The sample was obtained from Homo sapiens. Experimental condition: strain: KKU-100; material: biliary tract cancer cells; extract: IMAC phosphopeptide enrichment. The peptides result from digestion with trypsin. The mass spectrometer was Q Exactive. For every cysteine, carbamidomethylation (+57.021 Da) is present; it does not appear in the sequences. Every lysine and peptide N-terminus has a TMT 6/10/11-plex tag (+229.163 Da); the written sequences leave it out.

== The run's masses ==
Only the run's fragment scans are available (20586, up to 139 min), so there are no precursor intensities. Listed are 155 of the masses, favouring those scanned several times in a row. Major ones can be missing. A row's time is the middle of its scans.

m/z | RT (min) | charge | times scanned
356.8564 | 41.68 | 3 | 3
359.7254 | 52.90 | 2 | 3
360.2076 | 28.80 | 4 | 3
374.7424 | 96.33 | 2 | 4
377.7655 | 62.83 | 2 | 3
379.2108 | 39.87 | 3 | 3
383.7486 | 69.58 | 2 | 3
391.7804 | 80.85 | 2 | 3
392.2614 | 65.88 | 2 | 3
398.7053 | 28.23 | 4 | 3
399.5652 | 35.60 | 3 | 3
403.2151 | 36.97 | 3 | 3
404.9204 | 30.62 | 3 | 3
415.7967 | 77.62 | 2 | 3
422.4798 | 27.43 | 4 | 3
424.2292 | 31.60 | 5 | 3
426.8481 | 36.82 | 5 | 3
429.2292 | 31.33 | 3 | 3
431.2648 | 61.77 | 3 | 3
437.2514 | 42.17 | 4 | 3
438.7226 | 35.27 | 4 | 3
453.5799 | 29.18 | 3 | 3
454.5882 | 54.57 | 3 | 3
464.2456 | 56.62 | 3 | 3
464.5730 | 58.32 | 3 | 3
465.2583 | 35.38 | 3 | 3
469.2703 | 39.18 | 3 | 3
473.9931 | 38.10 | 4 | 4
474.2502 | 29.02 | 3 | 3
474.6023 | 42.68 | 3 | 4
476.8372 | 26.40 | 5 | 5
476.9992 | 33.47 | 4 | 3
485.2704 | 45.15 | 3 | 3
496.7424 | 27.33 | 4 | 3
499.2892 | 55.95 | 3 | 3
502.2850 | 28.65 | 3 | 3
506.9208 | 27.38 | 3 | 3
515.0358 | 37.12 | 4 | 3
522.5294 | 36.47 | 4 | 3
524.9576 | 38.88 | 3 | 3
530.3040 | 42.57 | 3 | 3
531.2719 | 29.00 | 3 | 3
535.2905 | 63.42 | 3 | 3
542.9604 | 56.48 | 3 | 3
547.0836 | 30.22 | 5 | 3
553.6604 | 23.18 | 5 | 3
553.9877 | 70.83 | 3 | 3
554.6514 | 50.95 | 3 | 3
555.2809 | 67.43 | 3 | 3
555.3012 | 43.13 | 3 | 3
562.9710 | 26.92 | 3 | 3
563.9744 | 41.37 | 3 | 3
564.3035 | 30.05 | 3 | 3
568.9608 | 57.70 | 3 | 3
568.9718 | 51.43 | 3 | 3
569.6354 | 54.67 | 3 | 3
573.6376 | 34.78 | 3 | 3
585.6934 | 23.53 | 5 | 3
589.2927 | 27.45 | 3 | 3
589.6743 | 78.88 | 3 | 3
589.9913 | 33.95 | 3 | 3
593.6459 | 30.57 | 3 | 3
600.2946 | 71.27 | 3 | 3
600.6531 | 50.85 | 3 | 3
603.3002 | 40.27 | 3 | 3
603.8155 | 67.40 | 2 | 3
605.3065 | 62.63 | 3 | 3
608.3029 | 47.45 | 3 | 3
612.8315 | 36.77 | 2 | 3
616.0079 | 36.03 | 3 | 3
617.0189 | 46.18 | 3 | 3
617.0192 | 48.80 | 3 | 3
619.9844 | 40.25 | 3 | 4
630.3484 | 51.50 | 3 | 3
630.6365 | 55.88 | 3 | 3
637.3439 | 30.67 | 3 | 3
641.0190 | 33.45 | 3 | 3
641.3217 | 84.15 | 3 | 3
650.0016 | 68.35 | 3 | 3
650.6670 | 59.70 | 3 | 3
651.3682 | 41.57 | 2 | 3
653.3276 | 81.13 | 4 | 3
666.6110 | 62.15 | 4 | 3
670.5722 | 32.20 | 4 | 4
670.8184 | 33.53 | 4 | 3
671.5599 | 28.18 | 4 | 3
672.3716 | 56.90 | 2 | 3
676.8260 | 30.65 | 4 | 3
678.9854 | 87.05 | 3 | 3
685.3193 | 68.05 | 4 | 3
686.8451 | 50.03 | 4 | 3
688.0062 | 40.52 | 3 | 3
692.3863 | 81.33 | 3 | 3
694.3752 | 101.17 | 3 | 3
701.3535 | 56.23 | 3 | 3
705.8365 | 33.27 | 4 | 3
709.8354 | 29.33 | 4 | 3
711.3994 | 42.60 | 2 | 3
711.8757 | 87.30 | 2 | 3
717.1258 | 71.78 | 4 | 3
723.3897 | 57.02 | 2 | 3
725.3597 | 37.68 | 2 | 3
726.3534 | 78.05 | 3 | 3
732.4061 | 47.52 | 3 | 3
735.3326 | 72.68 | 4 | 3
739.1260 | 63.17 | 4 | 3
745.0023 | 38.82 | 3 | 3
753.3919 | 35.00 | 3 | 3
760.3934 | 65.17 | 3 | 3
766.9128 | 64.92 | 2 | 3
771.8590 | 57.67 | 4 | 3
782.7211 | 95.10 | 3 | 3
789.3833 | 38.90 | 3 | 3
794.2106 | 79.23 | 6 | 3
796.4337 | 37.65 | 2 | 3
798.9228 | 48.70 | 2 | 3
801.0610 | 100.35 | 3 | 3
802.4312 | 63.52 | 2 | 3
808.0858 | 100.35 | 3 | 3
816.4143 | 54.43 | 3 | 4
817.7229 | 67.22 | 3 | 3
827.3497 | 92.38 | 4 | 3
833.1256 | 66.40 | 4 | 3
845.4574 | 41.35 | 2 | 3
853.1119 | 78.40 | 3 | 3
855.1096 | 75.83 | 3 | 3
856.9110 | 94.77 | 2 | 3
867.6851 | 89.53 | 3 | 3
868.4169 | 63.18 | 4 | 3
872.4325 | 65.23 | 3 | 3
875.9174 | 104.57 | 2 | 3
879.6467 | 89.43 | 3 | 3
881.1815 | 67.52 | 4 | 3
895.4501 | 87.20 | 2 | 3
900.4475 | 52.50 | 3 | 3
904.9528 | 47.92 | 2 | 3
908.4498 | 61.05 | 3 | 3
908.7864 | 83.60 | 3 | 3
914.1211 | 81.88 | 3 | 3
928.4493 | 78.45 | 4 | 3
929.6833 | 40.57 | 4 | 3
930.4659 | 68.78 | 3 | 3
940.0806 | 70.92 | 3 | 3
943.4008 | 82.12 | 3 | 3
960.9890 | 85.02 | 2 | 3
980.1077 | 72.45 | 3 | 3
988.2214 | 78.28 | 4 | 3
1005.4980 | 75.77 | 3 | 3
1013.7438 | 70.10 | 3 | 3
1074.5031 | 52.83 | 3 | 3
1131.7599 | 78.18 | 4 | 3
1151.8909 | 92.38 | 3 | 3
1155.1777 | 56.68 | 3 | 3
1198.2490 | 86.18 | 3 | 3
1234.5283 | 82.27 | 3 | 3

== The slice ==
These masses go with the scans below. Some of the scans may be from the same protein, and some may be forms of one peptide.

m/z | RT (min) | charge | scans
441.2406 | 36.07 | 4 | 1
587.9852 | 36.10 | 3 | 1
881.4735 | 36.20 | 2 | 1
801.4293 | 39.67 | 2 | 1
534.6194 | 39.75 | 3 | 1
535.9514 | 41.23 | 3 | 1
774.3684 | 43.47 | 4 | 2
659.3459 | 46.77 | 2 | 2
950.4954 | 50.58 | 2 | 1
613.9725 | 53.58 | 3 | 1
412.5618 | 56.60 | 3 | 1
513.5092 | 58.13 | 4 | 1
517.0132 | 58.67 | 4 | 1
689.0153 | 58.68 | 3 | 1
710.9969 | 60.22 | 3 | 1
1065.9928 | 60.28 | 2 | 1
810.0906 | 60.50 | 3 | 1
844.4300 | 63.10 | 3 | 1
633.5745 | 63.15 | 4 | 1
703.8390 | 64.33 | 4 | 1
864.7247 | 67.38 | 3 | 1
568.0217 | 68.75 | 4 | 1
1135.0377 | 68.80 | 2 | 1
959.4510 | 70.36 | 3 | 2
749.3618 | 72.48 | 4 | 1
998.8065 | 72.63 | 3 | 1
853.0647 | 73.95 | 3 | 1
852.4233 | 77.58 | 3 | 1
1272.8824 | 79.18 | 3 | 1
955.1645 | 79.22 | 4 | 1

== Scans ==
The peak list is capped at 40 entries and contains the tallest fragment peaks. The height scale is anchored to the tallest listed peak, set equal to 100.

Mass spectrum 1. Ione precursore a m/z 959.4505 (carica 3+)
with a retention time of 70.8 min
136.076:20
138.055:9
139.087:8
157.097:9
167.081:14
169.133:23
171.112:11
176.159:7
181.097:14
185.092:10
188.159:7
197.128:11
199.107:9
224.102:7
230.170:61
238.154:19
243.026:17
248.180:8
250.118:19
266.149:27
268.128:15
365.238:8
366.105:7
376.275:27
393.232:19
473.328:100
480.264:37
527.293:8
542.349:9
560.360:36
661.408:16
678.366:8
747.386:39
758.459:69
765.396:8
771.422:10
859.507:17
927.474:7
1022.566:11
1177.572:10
Rank 1: YSPTSPTYS[Phospho]PTS[Phospho]PVYTPTSPK [unlikely, 20%]; YSPTSPT[Phospho]YS[Phospho]PTSPVYTPTSPK [unlikely, 10%]; YSPTS[Phospho]PTYS[Phospho]PTSPVYTPTSPK [unlikely, 10%]; YSPTSPT[Phospho]YSPTS[Phospho]PVYTPTSPK [unlikely, 10%]; something unlisted [possible, 50%]
Fragment assignments under the best match: 473.33 is y2+, 758.46 is y5+, 230.17 is tag ion, 747.39 is b5-H2O+, 480.26 is b2+, 560.36 is y3+, 376.28 is y1+, 169.13 is int PV-CO, 136.08 is immonium Y, 393.23 is b1+, 859.51 is y6+, 661.41 is y4+, 181.10 is int PT-H2O, 167.08 is int SP-H2O, 171.11 is int PT-CO, 1022.57 is y7+, 197.13 is int PV, 185.09 is int SP, 199.11 is int PT, 542.35 is y3-H2O+, 157.10 is int SP-CO, 678.37 is b4+, 365.24 is a1+, 765.40 is b5+, 366.11 is int S[Phospho]PT

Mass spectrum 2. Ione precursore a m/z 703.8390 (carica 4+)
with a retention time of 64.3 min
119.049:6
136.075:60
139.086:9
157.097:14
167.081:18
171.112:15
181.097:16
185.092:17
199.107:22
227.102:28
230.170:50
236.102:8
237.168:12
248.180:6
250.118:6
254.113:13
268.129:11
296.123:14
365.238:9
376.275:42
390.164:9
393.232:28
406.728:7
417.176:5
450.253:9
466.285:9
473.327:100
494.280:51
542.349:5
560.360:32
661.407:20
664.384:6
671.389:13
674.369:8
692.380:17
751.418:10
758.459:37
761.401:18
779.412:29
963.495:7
Rank 1: YTPTSPSYS[Phospho]PSSPEYTPTSPK [possible, 40%]; YTPTSPSYSPSS[Phospho]PEYTPTSPK [unlikely, 30%]; YTPTSPSYSPSSPEYT[Phospho]PTSPK [unlikely, 15%]; YTPTSPSYSPS[Phospho]SPEYTPTSPK [unlikely, 5%]
Fragment assignments under the best match: 473.33 is y2+, 136.08 is immonium Y, 494.28 is b2+, 230.17 is tag ion, 376.28 is y1+, 758.46 is y5+, 560.36 is y3+, 779.41 is b5+, 393.23 is b1+, 227.10 is int PE, 199.11 is int TP, 661.41 is y4+, 167.08 is int SP-H2O, 761.40 is b5-H2O+, 185.09 is int SP, 692.38 is b4+, 181.10 is int TP-H2O, 171.11 is int TP-CO, 157.10 is int SP-CO, 237.17 is y2++, 751.42 is a5+, 365.24 is a1+, 390.16 is int PEY, 466.29 is a2+, 674.37 is b4-H2O+, 963.50 is b7+, 664.38 is a4+, 542.35 is y3-H2O+

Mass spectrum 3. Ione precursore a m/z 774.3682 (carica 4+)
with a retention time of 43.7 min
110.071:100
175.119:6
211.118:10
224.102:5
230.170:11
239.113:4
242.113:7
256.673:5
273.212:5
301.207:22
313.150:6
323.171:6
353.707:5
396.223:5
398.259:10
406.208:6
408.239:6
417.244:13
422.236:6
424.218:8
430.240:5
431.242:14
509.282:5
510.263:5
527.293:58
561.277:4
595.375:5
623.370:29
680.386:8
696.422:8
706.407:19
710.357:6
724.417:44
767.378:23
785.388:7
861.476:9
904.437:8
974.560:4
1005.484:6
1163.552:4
Rank 1: APPQTHLPSGASSGTGSASATHGGGS[Phospho]PPGTR [probable, 90%]
Fragment assignments: 110.07 is immonium H, 527.29 is y5+, 724.42 is b5+, 623.37 is b4+, 767.38 is y9-H3PO4+, 301.21 is b1+, 706.41 is b5-H2O+, 431.24 is b6++, 230.17 is tag ion, 211.12 is int TH-CO, 398.26 is b2+, 861.48 is b6+, 696.42 is a5+, 424.22 is int PPQT, 904.44 is y10-H3PO4+, 242.11 is int PSG, 422.24 is b6-H2O++, 710.36 is y8-H3PO4+, 313.15 is int PSGA, 323.17 is int PPQ, 1005.48 is y11-H3PO4+, 175.12 is y1+, 595.38 is a4+, 273.21 is a1+, 509.28 is y5-H2O+, 224.10 is int PSG-H2O, 430.24 is y4+, 510.26 is y5-NH3+, 1163.55 is y13-H3PO4+, 561.28 is int PPQTH, 974.56 is b7+, 239.11 is int TH

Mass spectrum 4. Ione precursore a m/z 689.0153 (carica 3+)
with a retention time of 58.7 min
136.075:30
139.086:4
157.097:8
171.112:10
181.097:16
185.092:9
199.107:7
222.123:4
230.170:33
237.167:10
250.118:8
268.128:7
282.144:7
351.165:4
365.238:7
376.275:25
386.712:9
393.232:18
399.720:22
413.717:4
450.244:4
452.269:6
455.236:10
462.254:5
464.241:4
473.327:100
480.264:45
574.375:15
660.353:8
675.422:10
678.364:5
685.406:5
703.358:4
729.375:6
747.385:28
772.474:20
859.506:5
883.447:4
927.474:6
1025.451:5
Rank 1: YSPTS[Phospho]PTYSPTTPK [probable, 95%]
Fragment assignments: 473.33 is y2+, 480.26 is b2+, 230.17 is tag ion, 136.08 is immonium Y, 747.39 is b5-H3PO4+, 376.28 is y1+, 772.47 is y5+, 393.23 is b1+, 181.10 is int PT-H2O, 574.38 is y3+, 675.42 is y4+, 237.17 is y2++, 171.11 is int PT-CO, 185.09 is int SP, 660.35 is b4-H2O+, 157.10 is int SP-CO, 365.24 is a1+, 199.11 is int PT, 452.27 is a2+, 678.36 is b4+, 859.51 is y6+, 462.25 is b2-H2O+, 1025.45 is b7-H2O+

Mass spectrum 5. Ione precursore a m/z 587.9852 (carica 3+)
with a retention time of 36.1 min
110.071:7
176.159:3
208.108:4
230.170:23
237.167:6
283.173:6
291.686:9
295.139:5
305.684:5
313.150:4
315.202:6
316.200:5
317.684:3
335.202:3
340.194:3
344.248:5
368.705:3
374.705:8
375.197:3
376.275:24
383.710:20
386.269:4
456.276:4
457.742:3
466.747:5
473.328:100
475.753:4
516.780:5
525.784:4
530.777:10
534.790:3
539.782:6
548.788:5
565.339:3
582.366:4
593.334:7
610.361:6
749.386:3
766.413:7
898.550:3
Rank 1: RSHSS[Phospho]PSQIPK [possible, 50%]; RSHS[Phospho]SPSQIPK [possible, 50%]
Fragment assignments under the best match: 473.33 is y2+, 376.28 is y1+, 230.17 is tag ion, 383.71 is b5-H3PO4++, 766.41 is b5-H3PO4+, 593.33 is b3-NH3+, 110.07 is immonium H, 610.36 is b3+, 237.17 is y2++, 539.78 is b8-H3PO4++, 305.68 is b3++, 295.14 is int PSQ-H2O, 582.37 is a3+, 475.75 is b7-H3PO4++, 386.27 is b1+, 456.28 is b2-NH3+, 313.15 is int PSQ, 898.55 is y6+, 340.19 is b4-H2O++

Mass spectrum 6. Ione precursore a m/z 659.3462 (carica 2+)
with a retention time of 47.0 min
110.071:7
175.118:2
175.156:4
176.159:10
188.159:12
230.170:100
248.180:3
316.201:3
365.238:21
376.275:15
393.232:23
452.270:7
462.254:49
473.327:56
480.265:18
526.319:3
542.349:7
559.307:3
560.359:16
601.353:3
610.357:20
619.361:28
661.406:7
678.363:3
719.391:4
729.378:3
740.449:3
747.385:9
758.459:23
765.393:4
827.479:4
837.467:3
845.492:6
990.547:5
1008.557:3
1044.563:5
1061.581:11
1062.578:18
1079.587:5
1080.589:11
Rank 1: YS[Phospho]PTSPK [confident, 99%]
Fragment assignments: 230.17 is tag ion, 473.33 is y2+, 462.25 is b2-H3PO4+, 758.46 is y5+, 393.23 is b1+, 365.24 is a1+, 610.36 is parent-H3PO4++, 560.36 is y3+, 376.28 is y1+, 747.39 is b5-H3PO4+, 542.35 is y3-H2O+, 661.41 is y4+, 827.48 is y6-H3PO4+, 559.31 is b3-H3PO4+, 740.45 is y5-H2O+

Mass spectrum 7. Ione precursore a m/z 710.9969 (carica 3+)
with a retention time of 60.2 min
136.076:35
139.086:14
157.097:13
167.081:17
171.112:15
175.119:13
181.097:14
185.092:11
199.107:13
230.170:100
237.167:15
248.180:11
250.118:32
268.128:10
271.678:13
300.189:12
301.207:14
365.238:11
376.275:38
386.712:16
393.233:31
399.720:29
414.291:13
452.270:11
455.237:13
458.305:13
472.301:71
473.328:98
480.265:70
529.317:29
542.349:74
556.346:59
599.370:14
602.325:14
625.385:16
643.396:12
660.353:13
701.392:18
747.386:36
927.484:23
Compared with scan 6, this peptide measures about 813.29 Da heavier. Shared peaks include scan 6's b1+, y1+ and y2+.
Rank 1: YSPTS[Phospho]PTYSPTS[Phospho]PK [likely, 65%]; YSPT[Phospho]SPTYSPTS[Phospho]PK [unlikely, 15%]; YSPTSPTYS[Phospho]PTS[Phospho]PK [unlikely, 10%]
Fragment assignments under the best match: 230.17 is tag ion, 473.33 is y2+, 542.35 is y3-H3PO4+, 480.27 is b2+, 376.28 is y1+, 747.39 is b5-H3PO4+, 136.08 is immonium Y, 393.23 is b1+, 167.08 is int SP-H2O, 171.11 is int PT-CO, 237.17 is y2++, 181.10 is int PT-H2O, 199.11 is int PT, 157.10 is int SP-CO, 660.35 is b4-H2O+, 271.68 is y3-H3PO4++, 643.40 is y4-H3PO4+, 185.09 is int SP, 365.24 is a1+, 452.27 is a2+

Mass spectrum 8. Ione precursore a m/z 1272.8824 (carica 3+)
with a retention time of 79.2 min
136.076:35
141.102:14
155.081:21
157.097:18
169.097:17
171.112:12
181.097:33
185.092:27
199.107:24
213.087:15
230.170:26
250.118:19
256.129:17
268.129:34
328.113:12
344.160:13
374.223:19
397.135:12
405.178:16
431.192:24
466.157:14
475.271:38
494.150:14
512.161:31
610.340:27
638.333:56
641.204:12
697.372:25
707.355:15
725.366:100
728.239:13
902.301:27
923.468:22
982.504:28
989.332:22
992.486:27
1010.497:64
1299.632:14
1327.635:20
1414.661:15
Rank 1: GSTYSPTSPGYSPTSPTYSLTSPAISPDDS[Phospho]DEEN [possible, 45%]; GSTYSPTSPGYSPTSPTYSLTSPAIS[Phospho]PDDSDEEN [unlikely, 35%]; GSTYSPTSPGYSPTSPTYSLTS[Phospho]PAISPDDSDEEN [unlikely, 5%]; something unlisted [unlikely, 15%]
Fragment assignments under the best match: 725.37 is b5+, 1010.50 is b8+, 638.33 is b4+, 475.27 is b3+, 136.08 is immonium Y, 181.10 is int PT-H2O, 982.50 is a8+, 992.49 is b8-H2O+, 902.30 is y8-H3PO4+, 185.09 is int SP, 610.34 is a4+, 230.17 is tag ion, 697.37 is a5+, 199.11 is int PT, 923.47 is b7+, 989.33 is y9-H3PO4+, 155.08 is int PG, 1327.64 is b11+, 374.22 is b2+, 157.10 is int SP-CO, 169.10 is int PA, 256.13 is int SPA, 405.18 is int SPGY, 1414.66 is b12+, 213.09 is int PD, 707.36 is b5-H2O+, 1299.63 is a11+, 141.10 is int PA-CO, 328.11 is int PDD, 171.11 is int PT-CO

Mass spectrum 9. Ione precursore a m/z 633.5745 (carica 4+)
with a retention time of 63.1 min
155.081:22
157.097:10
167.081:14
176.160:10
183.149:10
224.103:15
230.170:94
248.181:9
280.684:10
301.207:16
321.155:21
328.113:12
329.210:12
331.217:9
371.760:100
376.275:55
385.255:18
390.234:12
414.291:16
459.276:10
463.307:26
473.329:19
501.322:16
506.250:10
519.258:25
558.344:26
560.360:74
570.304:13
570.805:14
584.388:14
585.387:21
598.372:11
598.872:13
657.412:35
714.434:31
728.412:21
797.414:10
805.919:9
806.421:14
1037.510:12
Rank 1: ALSGTS[Phospho]PDDVQPGPSVGPPSK [likely, 70%]; ALSGT[Phospho]SPDDVQPGPSVGPPSK [unlikely, 25%]
Fragment assignments under the best match: 230.17 is tag ion, 560.36 is y3+, 376.28 is y1+, 657.41 is y4+, 714.43 is y5+, 558.34 is b4+, 463.31 is y2+, 155.08 is int PG, 728.41 is b6-H3PO4+, 473.33 is a3+, 501.32 is b3+, 414.29 is b2+, 301.21 is b1+, 328.11 is int PDD, 329.21 is y4++, 280.68 is y3++, 157.10 is int VG

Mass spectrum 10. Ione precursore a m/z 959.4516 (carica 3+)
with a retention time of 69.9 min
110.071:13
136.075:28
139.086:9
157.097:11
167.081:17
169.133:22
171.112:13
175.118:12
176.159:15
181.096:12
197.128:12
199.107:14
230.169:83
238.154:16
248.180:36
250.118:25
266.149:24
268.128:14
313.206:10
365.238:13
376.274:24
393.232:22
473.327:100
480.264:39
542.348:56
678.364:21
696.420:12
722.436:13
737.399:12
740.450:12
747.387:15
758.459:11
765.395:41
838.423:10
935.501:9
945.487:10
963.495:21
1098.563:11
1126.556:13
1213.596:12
Rank 1: YSPTSPTYSPTSPVYT[Phospho]PTS[Phospho]PK [likely, 70%]; YSPTSPTYSPTS[Phospho]PVYTPTS[Phospho]PK [unlikely, 15%]; YSPTSPTYSPTSPVY[Phospho]TPTS[Phospho]PK [unlikely, 10%]
Fragment assignments under the best match: 473.33 is y2+, 230.17 is tag ion, 542.35 is y3-H3PO4+, 765.40 is b5+, 480.26 is b2+, 136.08 is immonium Y, 376.27 is y1+, 169.13 is int PV-CO, 393.23 is b1+, 678.36 is b4+, 963.50 is b7+, 747.39 is b5-H2O+, 199.11 is int PT, 1126.56 is b8+, 171.11 is int PT-CO, 365.24 is a1+, 1213.60 is b9+, 737.40 is a5+, 740.45 is y5-H3PO4+, 197.13 is int PV, 181.10 is int PT-H2O, 1098.56 is a8+, 945.49 is b7-H2O+, 838.42 is y5+, 935.50 is a7+

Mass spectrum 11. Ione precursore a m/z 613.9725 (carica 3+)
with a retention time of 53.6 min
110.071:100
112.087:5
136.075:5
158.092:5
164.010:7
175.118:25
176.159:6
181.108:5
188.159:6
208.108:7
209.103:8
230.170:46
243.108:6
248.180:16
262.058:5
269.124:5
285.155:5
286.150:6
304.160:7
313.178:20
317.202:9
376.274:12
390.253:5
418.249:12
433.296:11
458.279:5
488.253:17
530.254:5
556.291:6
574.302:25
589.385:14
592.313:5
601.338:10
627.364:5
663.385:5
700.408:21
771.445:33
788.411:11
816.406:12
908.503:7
Rank 1: STSSPY[Phospho]HAGNLLQR [likely, 75%]; STSS[Phospho]PYHAGNLLQR [unlikely, 15%]; STS[Phospho]SPYHAGNLLQR [unlikely, 5%]
Fragment assignments under the best match: 110.07 is immonium H, 230.17 is tag ion, 771.45 is y7+, 574.30 is b4-H2O+, 175.12 is y1+, 700.41 is y6+, 418.25 is b2+, 317.20 is b1+, 209.10 is int HA, 908.50 is y8+, 286.15 is y2-NH3+, 243.11 is int AGN, 158.09 is y1-NH3+, 592.31 is b4+, 181.11 is int HA-CO, 285.16 is int GNL, 112.09 is immonium R-NH3, 390.25 is a2+, 136.08 is immonium Y

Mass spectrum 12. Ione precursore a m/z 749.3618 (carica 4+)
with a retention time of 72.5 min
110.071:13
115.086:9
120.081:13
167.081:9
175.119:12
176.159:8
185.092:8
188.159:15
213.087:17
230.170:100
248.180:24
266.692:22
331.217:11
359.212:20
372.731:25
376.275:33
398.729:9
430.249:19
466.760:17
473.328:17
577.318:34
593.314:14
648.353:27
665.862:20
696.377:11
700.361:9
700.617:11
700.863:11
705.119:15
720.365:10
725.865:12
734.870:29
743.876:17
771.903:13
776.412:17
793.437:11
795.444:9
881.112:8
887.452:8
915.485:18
Rank 1: EAFAQRPSS[Phospho]APDLMCLS[Phospho]PDRK [possible, 60%]; EAFAQRPS[Phospho]SAPDLMCLS[Phospho]PDRK [unlikely, 30%]
Fragment assignments under the best match: 230.17 is tag ion, 577.32 is b3+, 376.28 is y1+, 734.87 is b12-H3PO4++, 648.35 is b4+, 372.73 is y4++, 266.69 is y2++, 359.21 is b1+, 665.86 is y9-H3PO4++, 430.25 is b2+, 915.49 is b6-NH3+, 466.76 is b6++, 213.09 is int PD, 776.41 is b5+, 593.31 is b9-H3PO4++, 120.08 is immonium F, 771.90 is y11-H3PO4++, 331.22 is a1+, 167.08 is int PS-H2O, 185.09 is int PS

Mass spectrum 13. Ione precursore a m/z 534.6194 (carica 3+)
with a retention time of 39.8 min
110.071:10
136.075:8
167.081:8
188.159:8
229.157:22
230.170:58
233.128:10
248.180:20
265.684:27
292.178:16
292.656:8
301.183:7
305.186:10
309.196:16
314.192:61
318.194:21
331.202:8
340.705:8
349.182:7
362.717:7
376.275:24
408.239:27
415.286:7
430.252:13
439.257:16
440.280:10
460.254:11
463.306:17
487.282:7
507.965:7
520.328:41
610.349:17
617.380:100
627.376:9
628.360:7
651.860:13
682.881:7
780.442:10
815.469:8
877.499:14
Rank 1: ARTS[Phospho]PYPGSK [probable, 95%]; ART[Phospho]SPYPGSK [unlikely, 5%]
Fragment assignments under the best match: 617.38 is y4+, 314.19 is b4-H3PO4++, 230.17 is tag ion, 520.33 is y3+, 376.28 is y1+, 229.16 is b2++, 463.31 is y2+, 309.20 is y4++, 877.50 is y6+, 440.28 is b2-NH3+, 780.44 is y5+, 627.38 is b4-H3PO4+, 136.08 is immonium Y, 362.72 is b5-H3PO4++

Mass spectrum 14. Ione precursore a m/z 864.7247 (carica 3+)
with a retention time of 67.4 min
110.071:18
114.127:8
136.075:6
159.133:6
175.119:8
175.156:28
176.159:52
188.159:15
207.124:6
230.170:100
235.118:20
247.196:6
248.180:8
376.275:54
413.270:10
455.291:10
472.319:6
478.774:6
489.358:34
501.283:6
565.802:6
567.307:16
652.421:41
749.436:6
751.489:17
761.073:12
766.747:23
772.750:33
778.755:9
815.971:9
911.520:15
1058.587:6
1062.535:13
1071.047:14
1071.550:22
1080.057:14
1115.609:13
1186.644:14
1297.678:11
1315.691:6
Rank 1: S[Phospho]RS[Phospho]RS[Phospho]PHEAGFCVYLK [possible, 55%]; something unlisted [possible, 45%]
Fragment assignments: 230.17 is tag ion, 376.28 is y1+, 652.42 is y3+, 489.36 is y2+, 110.07 is immonium H, 751.49 is y4+, 911.52 is y5+, 1186.64 is y8+, 1115.61 is y7+, 1297.68 is y9-H2O+, 455.29 is b2-H3PO4+, 1058.59 is y6+, 136.08 is immonium Y, 1315.69 is y9+

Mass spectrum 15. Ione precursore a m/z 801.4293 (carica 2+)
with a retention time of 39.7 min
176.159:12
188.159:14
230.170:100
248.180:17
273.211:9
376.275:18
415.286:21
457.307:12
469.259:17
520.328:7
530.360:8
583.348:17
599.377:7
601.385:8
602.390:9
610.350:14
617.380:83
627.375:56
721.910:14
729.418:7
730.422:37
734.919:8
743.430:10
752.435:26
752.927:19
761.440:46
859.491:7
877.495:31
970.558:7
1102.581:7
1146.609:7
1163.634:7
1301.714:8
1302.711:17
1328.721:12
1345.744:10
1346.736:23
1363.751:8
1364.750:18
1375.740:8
The same neutral mass as scan 13, in a different charge state and at about the same time. Shared peaks include that scan's y1+, y3+, y4+ and y6+.
Rank 1: ARTS[Phospho]PYPGSK [probable, 90%]; ART[Phospho]SPYPGSK [unlikely, 5%]
Fragment assignments under the best match: 230.17 is tag ion, 617.38 is y4+, 627.38 is b4-H3PO4+, 877.50 is y6+, 752.44 is parent-H3PO4++, 376.28 is y1+, 457.31 is b2+, 273.21 is a1+, 530.36 is a3+, 520.33 is y3+, 859.49 is y6-H2O+

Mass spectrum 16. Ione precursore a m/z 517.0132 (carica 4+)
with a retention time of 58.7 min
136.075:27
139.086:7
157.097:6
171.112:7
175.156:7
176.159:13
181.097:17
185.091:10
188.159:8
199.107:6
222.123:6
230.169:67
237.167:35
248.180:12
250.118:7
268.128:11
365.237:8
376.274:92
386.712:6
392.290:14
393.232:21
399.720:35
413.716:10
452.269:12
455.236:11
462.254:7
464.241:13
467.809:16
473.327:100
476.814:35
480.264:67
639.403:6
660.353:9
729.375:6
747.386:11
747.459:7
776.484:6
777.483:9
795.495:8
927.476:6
Rank 1: YSPTS[Phospho]PTYSPTTPK [possible, 40%]; YSPTSPTYS[Phospho]PTTPK [unlikely, 20%]; YSPTSPTYSPTT[Phospho]PK [unlikely, 10%]; YSPT[Phospho]SPTYSPTTPK [unlikely, 10%]; something unlisted [unlikely, 20%]
Fragment assignments under the best match: 473.33 is y2+, 376.27 is y1+, 230.17 is tag ion, 480.26 is b2+, 237.17 is y2++, 136.08 is immonium Y, 393.23 is b1+, 181.10 is int PT-H2O, 452.27 is a2+, 747.39 is b5-H3PO4+, 185.09 is int SP, 660.35 is b4-H2O+, 365.24 is a1+, 171.11 is int PT-CO, 462.25 is b2-H2O+, 157.10 is int SP-CO, 199.11 is int PT

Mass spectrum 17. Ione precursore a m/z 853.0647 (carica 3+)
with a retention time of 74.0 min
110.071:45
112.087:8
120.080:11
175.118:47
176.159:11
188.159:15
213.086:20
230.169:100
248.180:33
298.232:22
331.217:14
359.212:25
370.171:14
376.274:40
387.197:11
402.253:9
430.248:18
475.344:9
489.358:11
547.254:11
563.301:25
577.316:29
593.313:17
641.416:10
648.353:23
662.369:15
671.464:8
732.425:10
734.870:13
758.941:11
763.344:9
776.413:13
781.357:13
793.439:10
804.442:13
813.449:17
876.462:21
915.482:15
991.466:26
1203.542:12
Rank 1: EAFAQRPSS[Phospho]APDLMCLSPDR [likely, 65%]; EAFAQRPS[Phospho]SAPDLMCLSPDR [unlikely, 35%]
Fragment assignments under the best match: 230.17 is tag ion, 175.12 is y1+, 577.32 is b3+, 991.47 is y8+, 359.21 is b1+, 648.35 is b4+, 430.25 is b2+, 593.31 is b9-H3PO4++, 915.48 is b6-NH3+, 370.17 is y3-NH3+, 331.22 is a1+, 776.41 is b5+, 734.87 is b12-H3PO4++, 1203.54 is y10+, 120.08 is immonium F, 387.20 is y3+, 402.25 is a2+, 112.09 is immonium R-NH3

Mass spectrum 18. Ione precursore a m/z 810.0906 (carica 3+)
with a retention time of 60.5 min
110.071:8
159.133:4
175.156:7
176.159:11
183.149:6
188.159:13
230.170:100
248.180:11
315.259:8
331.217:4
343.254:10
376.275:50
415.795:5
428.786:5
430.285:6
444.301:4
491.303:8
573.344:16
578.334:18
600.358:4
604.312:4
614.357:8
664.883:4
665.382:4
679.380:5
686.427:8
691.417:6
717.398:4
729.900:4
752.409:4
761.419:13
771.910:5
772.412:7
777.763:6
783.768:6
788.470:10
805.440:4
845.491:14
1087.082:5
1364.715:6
Rank 1: LSKS[Phospho]QGGEEEGPLSDK [probable, 95%]
Fragment assignments: 230.17 is tag ion, 376.28 is y1+, 578.33 is y3+, 845.49 is y6+, 343.25 is b1+, 788.47 is y5+, 491.30 is y2+, 614.36 is b8-H3PO4++, 315.26 is a1+, 772.41 is b11-H3PO4++ iso1, 430.29 is b2+, 691.42 is y4+, 771.91 is b11-H3PO4++, 428.79 is b4-H3PO4++

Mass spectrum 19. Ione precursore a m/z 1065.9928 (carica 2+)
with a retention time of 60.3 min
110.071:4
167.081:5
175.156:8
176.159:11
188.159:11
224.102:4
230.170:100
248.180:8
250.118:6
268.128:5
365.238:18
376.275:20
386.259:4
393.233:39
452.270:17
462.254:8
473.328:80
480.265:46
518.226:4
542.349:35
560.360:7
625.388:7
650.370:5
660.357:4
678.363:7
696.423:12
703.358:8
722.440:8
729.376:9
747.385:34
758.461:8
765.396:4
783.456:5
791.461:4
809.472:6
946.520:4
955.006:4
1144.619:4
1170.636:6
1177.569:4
Rank 1: YSPTSPT[Phospho]YS[Phospho]PTSPK [unlikely, 35%]; YSPTSPTY[Phospho]S[Phospho]PTSPK [unlikely, 25%]; YSPTS[Phospho]PTYS[Phospho]PTSPK [unlikely, 25%]; something unlisted [unlikely, 15%]
Fragment assignments under the best match: 230.17 is tag ion, 473.33 is y2+, 480.27 is b2+, 393.23 is b1+, 542.35 is y3-H2O+, 747.39 is b5-H2O+, 376.28 is y1+, 365.24 is a1+, 452.27 is a2+, 462.25 is b2-H2O+, 758.46 is y5+, 678.36 is b4+, 560.36 is y3+, 650.37 is a4+, 765.40 is b5+, 660.36 is b4-H2O+

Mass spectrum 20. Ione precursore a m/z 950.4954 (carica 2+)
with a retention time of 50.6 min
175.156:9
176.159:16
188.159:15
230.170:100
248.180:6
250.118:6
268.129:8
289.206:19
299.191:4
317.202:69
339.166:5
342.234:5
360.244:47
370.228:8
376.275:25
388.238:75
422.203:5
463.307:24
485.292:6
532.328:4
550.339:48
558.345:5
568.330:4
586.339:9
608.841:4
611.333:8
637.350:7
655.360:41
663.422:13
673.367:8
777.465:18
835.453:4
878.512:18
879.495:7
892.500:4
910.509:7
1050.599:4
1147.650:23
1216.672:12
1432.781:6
Rank 1: SAPTS[Phospho]PTATNISSK [confident, 99%]
Fragment assignments: 230.17 is tag ion, 388.24 is b2+, 317.20 is b1+, 550.34 is y3+, 360.24 is a2+, 655.36 is b5-H3PO4+, 376.28 is y1+, 463.31 is y2+, 1147.65 is y9+, 289.21 is a1+, 777.47 is y5+, 878.51 is y6+, 663.42 is y4+, 1216.67 is y10-H3PO4+, 586.34 is b4+, 370.23 is b2-H2O+, 485.29 is b3+, 558.35 is a4+, 532.33 is y3-H2O+, 568.33 is b4-H2O+, 608.84 is y10-H3PO4++, 1050.60 is y8+

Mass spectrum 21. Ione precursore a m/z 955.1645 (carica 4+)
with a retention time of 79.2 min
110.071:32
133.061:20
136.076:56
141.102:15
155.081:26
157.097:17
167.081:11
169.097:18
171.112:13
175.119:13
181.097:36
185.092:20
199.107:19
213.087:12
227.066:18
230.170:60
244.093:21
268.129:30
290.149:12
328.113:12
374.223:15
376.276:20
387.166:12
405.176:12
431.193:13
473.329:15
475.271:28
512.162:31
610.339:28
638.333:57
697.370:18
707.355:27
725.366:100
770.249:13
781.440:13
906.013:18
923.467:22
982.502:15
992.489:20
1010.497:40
Rank 1: GSTYSPTSPGYSPTSPTYSLTSPAIS[Phospho]PDDSDEEN via the M+1 peak [unlikely, 25%]; GSTYSPTSPGYSPTSPTYSLTSPAISPDDS[Phospho]DEEN via the M+1 peak [unlikely, 5%]; GSTYSPTSPGYS[Phospho]PTSPTYSLTSPAISPDDSDEEN via the M+1 peak [unlikely, 5%]; GSTYSPTSPGYSPTSPTYSLTS[Phospho]PAISPDDSDEEN via the M+1 peak [unlikely, 5%]; something unlisted [possible, 60%]
Fragment assignments under the best match: 725.37 is b5+, 230.17 is tag ion, 638.33 is b4+, 136.08 is immonium Y, 1010.50 is b8+, 181.10 is int PT-H2O, 475.27 is b3+, 610.34 is a4+, 707.36 is b5-H2O+, 155.08 is int PG, 923.47 is b7+, 244.09 is y2-H2O+, 133.06 is y1+, 992.49 is b8-H2O+, 185.09 is int SP, 199.11 is int PT, 697.37 is a5+, 169.10 is int PA, 157.10 is int SP-CO, 982.50 is a8+, 141.10 is int PA-CO, 374.22 is b2+, 171.11 is int PT-CO, 328.11 is int PDD, 213.09 is int PD, 405.18 is int SPGY, 167.08 is int SP-H2O

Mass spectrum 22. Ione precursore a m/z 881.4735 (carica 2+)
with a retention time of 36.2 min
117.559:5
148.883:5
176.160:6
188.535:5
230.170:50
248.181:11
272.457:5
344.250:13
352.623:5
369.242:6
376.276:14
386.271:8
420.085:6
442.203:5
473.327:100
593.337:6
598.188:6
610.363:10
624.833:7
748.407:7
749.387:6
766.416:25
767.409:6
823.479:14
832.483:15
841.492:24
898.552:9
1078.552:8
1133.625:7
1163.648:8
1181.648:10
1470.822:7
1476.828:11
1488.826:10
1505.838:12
Rank 1: RSHSS[Phospho]PSQIPK [probable, 85%]; RSHS[Phospho]SPSQIPK [unlikely, 10%]
Fragment assignments under the best match: 473.33 is y2+, 230.17 is tag ion, 766.42 is b5-H3PO4+, 832.48 is parent-H3PO4++, 376.28 is y1+, 610.36 is b3+, 898.55 is y6+, 1078.55 is b8-H3PO4+, 386.27 is b1+, 593.34 is b3-NH3+

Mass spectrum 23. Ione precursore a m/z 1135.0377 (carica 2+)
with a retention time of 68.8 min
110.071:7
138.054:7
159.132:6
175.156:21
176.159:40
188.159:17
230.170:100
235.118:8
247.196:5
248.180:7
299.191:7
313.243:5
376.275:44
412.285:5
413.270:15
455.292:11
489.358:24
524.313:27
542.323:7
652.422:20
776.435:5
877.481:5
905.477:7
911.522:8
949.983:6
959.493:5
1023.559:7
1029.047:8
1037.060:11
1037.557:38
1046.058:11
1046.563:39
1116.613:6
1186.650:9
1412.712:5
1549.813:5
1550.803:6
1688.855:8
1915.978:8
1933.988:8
Rank 1: S[Phospho]RS[Phospho]PHEAGFCVYLK [confident, 99%]
Fragment assignments: 230.17 is tag ion, 376.28 is y1+, 489.36 is y2+, 652.42 is y3+, 455.29 is b2-H3PO4+, 1186.65 is y8+, 911.52 is y5+, 110.07 is immonium H, 1549.81 is y11+

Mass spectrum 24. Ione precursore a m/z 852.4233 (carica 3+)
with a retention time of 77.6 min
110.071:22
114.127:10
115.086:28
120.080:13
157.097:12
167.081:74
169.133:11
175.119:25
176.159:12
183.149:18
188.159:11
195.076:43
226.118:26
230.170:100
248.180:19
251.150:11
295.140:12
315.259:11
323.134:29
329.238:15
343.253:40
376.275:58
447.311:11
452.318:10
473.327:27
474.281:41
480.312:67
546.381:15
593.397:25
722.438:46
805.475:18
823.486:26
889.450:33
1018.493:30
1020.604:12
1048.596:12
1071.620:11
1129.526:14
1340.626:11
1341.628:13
Rank 1: LHLETPQPS[Phospho]PQEGGSVDIWR [confident, 99%]
Fragment assignments: 230.17 is tag ion, 480.31 is b2+, 722.44 is b4+, 474.28 is y3+, 343.25 is b1+, 889.45 is y8+, 1018.49 is y9+, 823.49 is b5+, 226.12 is int PQ, 175.12 is y1+, 593.40 is b3+, 110.07 is immonium H, 805.48 is b5-H2O+, 1129.53 is y10-NH3+, 1048.60 is b7+, 1020.60 is a7+, 251.15 is int HL, 315.26 is a1+, 452.32 is a2+

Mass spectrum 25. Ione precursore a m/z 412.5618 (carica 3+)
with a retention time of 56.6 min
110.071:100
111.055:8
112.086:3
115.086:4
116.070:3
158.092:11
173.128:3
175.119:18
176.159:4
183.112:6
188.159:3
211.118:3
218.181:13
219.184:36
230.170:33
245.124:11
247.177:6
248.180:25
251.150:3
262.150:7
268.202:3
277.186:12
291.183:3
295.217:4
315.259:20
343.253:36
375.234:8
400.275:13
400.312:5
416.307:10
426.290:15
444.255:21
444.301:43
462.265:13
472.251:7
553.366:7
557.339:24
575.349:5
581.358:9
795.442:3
Rank 1: LTHLS[Phospho]LSR [confident, 99%]
Fragment assignments: 110.07 is immonium H, 444.30 is b2+, 343.25 is b1+, 230.17 is tag ion, 557.34 is y5-H3PO4+, 444.26 is y4-H3PO4+, 315.26 is a1+, 175.12 is y1+, 426.29 is b2-H2O+, 158.09 is y1-NH3+, 245.12 is y2-NH3+, 416.31 is a2+, 581.36 is b3+, 375.23 is y3+, 262.15 is y2+, 553.37 is a3+, 251.15 is int HL, 291.18 is b3++, 112.09 is immonium R-NH3, 795.44 is y7-H3PO4+

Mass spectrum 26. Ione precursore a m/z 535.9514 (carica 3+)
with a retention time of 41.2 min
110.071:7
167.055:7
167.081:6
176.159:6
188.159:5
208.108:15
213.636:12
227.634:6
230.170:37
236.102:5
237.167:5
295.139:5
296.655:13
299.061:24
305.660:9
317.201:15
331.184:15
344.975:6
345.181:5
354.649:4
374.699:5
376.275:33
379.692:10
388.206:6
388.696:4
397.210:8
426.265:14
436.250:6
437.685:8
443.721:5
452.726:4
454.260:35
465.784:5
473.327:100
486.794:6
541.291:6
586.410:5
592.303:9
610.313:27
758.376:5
Compared with scan 22, the neutral mass is about 156.10 Da lighter. Recurring here: scan 22's y1+ and y2+. Moved by the same mass: scan 22's b3+ to 454.26 (b2+ here).
Rank 1: SHSS[Phospho]PSQIPK [confident, 98%]
Fragment assignments: 473.33 is y2+, 230.17 is tag ion, 454.26 is b2+, 376.28 is y1+, 610.31 is b4-H3PO4+, 317.20 is b1+, 426.27 is a2+, 305.66 is b4-H3PO4++, 437.69 is b6-H2O++, 110.07 is immonium H, 436.25 is b2-H2O+, 227.63 is b2++, 541.29 is b3+, 237.17 is y2++, 586.41 is y3+, 354.65 is b4++

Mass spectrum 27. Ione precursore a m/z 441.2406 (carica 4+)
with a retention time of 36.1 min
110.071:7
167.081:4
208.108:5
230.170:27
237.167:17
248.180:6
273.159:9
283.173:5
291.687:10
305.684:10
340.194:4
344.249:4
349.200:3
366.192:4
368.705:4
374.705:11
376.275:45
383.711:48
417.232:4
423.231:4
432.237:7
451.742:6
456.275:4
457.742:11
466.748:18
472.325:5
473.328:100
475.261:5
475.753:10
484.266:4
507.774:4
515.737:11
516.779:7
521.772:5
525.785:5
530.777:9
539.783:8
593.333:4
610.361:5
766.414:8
Same neutral mass as scan 22, at another charge and at about the same time. The peaks in common include scan 22's b3+, y1+ and y2+.
Rank 1: RSHSS[Phospho]PSQIPK [likely, 80%]; RSHS[Phospho]SPSQIPK [unlikely, 20%]
Fragment assignments under the best match: 473.33 is y2+, 383.71 is b5-H3PO4++, 376.28 is y1+, 230.17 is tag ion, 237.17 is y2++, 515.74 is b7-H2O++, 305.68 is b3++, 475.75 is b7-H3PO4++, 539.78 is b8-H3PO4++, 766.41 is b5-H3PO4+, 110.07 is immonium H, 432.24 is b6-H3PO4++, 610.36 is b3+, 593.33 is b3-NH3+, 340.19 is b4-H2O++, 456.28 is b2-NH3+, 349.20 is b4++

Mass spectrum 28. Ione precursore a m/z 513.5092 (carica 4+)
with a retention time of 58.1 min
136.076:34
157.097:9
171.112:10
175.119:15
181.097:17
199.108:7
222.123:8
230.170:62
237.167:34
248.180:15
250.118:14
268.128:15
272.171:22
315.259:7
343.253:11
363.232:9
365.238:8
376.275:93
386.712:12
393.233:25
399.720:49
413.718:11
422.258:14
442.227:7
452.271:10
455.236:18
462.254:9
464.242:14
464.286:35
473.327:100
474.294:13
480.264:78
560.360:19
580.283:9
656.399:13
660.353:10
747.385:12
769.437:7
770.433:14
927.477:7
Rank 1: YSPTS[Phospho]PTYSPTSPK [possible, 40%]; YSPTSPTYS[Phospho]PTSPK [unlikely, 25%]; YSPT[Phospho]SPTYSPTSPK [unlikely, 10%]; YSPTSPT[Phospho]YSPTSPK [unlikely, 5%]; something unlisted [unlikely, 20%]
Fragment assignments under the best match: 473.33 is y2+, 376.28 is y1+, 480.26 is b2+, 230.17 is tag ion, 237.17 is y2++, 136.08 is immonium Y, 393.23 is b1+, 272.17 is y3-NH3++, 560.36 is y3+, 181.10 is int PT-H2O, 747.39 is b5-H3PO4+, 660.35 is b4-H2O+, 171.11 is int PT-CO, 452.27 is a2+, 462.25 is b2-H2O+, 365.24 is a1+, 199.11 is int PT

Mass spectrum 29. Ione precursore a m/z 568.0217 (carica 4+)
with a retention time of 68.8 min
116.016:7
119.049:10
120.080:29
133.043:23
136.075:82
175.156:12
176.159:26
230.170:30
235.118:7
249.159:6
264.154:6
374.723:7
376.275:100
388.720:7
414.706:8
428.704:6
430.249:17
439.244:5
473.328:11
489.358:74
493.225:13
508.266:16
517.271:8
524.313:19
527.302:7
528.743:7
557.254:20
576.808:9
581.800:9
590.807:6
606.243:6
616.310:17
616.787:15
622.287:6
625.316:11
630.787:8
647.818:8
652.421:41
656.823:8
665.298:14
Same neutral mass as scan 23, in a different charge state and at about the same time. The peaks in common include scan 23's y1+, y2+ and y3+.
Rank 1: S[Phospho]RS[Phospho]PHEAGFCVYLK [confident, 99%]
Fragment assignments: 376.28 is y1+, 136.08 is immonium Y, 489.36 is y2+, 652.42 is y3+, 230.17 is tag ion, 120.08 is immonium F, 133.04 is immonium C(cam), 557.25 is b8-H3PO4++, 493.23 is b6-H3PO4++, 630.79 is b9-H3PO4++, 517.27 is y11+++, 235.12 is int PH, 528.74 is b7-H3PO4++, 606.24 is b8++, 428.70 is b5-H3PO4++, 622.29 is b3-H3PO4+

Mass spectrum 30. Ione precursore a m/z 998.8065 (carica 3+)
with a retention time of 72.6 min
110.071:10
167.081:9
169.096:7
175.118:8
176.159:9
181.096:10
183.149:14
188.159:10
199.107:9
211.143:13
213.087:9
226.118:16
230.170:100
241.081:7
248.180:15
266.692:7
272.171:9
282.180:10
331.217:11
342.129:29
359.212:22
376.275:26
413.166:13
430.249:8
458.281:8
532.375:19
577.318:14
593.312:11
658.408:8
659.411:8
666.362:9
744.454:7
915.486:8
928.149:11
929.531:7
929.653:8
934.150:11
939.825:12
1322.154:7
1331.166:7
Rank 1: EAFAQRPSS[Phospho]APDLMCLS[Phospho]PDRK [possible, 55%]; EAFAQRPS[Phospho]SAPDLMCLS[Phospho]PDRK [unlikely, 35%]
Fragment assignments under the best match: 230.17 is tag ion, 376.28 is y1+, 359.21 is b1+, 532.38 is y2+, 577.32 is b3+, 593.31 is b9-H3PO4++, 331.22 is a1+, 430.25 is b2+, 915.49 is b6-NH3+, 744.45 is y4+, 266.69 is y2++

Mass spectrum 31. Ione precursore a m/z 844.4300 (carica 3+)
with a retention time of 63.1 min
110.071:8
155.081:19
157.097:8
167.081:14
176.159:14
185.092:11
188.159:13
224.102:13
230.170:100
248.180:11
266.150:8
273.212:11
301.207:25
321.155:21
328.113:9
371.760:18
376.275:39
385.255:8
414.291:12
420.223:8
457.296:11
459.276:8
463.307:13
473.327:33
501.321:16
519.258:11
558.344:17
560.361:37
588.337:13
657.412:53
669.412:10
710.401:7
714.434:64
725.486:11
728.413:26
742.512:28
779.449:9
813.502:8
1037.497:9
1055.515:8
Rank 1: ALSGTS[Phospho]PDDVQPGPSVGPPSK [likely, 75%]; ALSGT[Phospho]SPDDVQPGPSVGPPSK [unlikely, 25%]
Fragment assignments under the best match: 230.17 is tag ion, 714.43 is y5+, 657.41 is y4+, 376.28 is y1+, 560.36 is y3+, 473.33 is a3+, 728.41 is b6-H3PO4+, 301.21 is b1+, 155.08 is int PG, 558.34 is b4+, 501.32 is b3+, 167.08 is int PS-H2O, 463.31 is y2+, 414.29 is b2+, 273.21 is a1+, 185.09 is int PS, 328.11 is int PDD, 157.10 is int VG, 1055.52 is b9-H3PO4+, 813.50 is y6+

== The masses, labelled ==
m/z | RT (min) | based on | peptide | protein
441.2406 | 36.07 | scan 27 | RSHSS[Phospho]PSQIPK (site uncertain) | PEAK1
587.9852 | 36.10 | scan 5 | RSHSS[Phospho]PSQIPK (site uncertain) | PEAK1
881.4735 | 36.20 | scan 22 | RSHSS[Phospho]PSQIPK (site uncertain) | PEAK1
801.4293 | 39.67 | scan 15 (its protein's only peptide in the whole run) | ARTS[Phospho]PYPGSK (site uncertain) | NUDT9 (rests on one peptide)
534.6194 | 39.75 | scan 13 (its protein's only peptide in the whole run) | ARTS[Phospho]PYPGSK (site uncertain) | NUDT9 (rests on one peptide)
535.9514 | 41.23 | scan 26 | SHSS[Phospho]PSQIPK | PEAK1
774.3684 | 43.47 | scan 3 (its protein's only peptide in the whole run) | APPQTHLPSGASSGTGSASATHGGGS[Phospho]PPGTR | BAG6 (rests on one peptide)
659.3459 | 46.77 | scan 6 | YS[Phospho]PTSPK | POLR2A
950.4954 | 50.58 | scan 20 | SAPTS[Phospho]PTATNISSK | PEAK1
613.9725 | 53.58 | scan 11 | STSSPY[Phospho]HAGNLLQR (site uncertain) | PEAK1
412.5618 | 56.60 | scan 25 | LTHLS[Phospho]LSR | CDC25B
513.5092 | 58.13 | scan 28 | YSPTS[Phospho]PTYSPTSPK (only a guess) | POLR2A, if the peptide is right
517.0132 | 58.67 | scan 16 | YSPTS[Phospho]PTYSPTTPK (only a guess) | POLR2A, if the peptide is right
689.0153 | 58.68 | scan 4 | YSPTS[Phospho]PTYSPTTPK | POLR2A
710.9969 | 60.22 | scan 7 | YSPTS[Phospho]PTYSPTS[Phospho]PK (site uncertain) | POLR2A
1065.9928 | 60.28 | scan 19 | YSPTSPT[Phospho]YS[Phospho]PTSPK (site uncertain) | POLR2A
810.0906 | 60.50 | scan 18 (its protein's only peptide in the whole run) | LSKS[Phospho]QGGEEEGPLSDK | MAF1 (rests on one peptide)
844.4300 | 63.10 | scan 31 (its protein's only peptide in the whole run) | ALSGTS[Phospho]PDDVQPGPSVGPPSK (site uncertain) | NOSIP (rests on one peptide)
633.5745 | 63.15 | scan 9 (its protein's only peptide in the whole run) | ALSGTS[Phospho]PDDVQPGPSVGPPSK (site uncertain) | NOSIP (rests on one peptide)
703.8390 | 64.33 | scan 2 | YTPTSPSYS[Phospho]PSSPEYTPTSPK (site uncertain) | POLR2A
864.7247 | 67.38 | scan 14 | S[Phospho]RS[Phospho]RS[Phospho]PHEAGFCVYLK (uncertain) | RBM12, if the peptide is right
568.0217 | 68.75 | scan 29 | S[Phospho]RS[Phospho]PHEAGFCVYLK | RBM12
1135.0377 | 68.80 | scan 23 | S[Phospho]RS[Phospho]PHEAGFCVYLK | RBM12
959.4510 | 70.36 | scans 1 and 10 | YSPTSPTYSPTSPVYT[Phospho]PTS[Phospho]PK (site uncertain) | POLR2A
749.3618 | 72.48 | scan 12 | EAFAQRPSS[Phospho]APDLMCLS[Phospho]PDRK (site uncertain) | CDC25B
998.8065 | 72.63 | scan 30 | EAFAQRPSS[Phospho]APDLMCLS[Phospho]PDRK (site uncertain) | CDC25B
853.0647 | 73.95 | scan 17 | EAFAQRPSS[Phospho]APDLMCLSPDR (site uncertain) | CDC25B
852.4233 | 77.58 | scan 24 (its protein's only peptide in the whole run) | LHLETPQPS[Phospho]PQEGGSVDIWR | CDC42EP2 (rests on one peptide)
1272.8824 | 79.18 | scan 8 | GSTYSPTSPGYSPTSPTYSLTSPAISPDDS[Phospho]DEEN (only a guess) | POLR2A, if the peptide is right
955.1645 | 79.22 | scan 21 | GSTYSPTSPGYSPTSPTYSLTSPAIS[Phospho]PDDSDEEN via the M+1 peak (only a guess) | POLR2A, if the peptide is right

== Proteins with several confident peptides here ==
- Scans 2, 4, 6, 7, 10 and 19: 5 peptides of DNA-directed RNA polymerase II subunit RPB1 (POLR2A, P24928). These scans cover residues 1839-1866 and 1874-1922 of its 1970 residues. Scans 1, 8, 16, 21 and 28 may belong here too.
- Scans 5, 11, 20, 22, 26 and 27: 4 peptides of Inactive tyrosine-protein kinase PEAK1 (PEAK1, Q9H792). These scans cover residues 568-581, 875-888 and 1032-1042 of its 1746 residues.
- Scans 12, 17, 25 and 30: 3 peptides of M-phase inducer phosphatase 2 (CDC25B, P30305). These scans cover residues 85-92 and 222-242 of its 580 residues.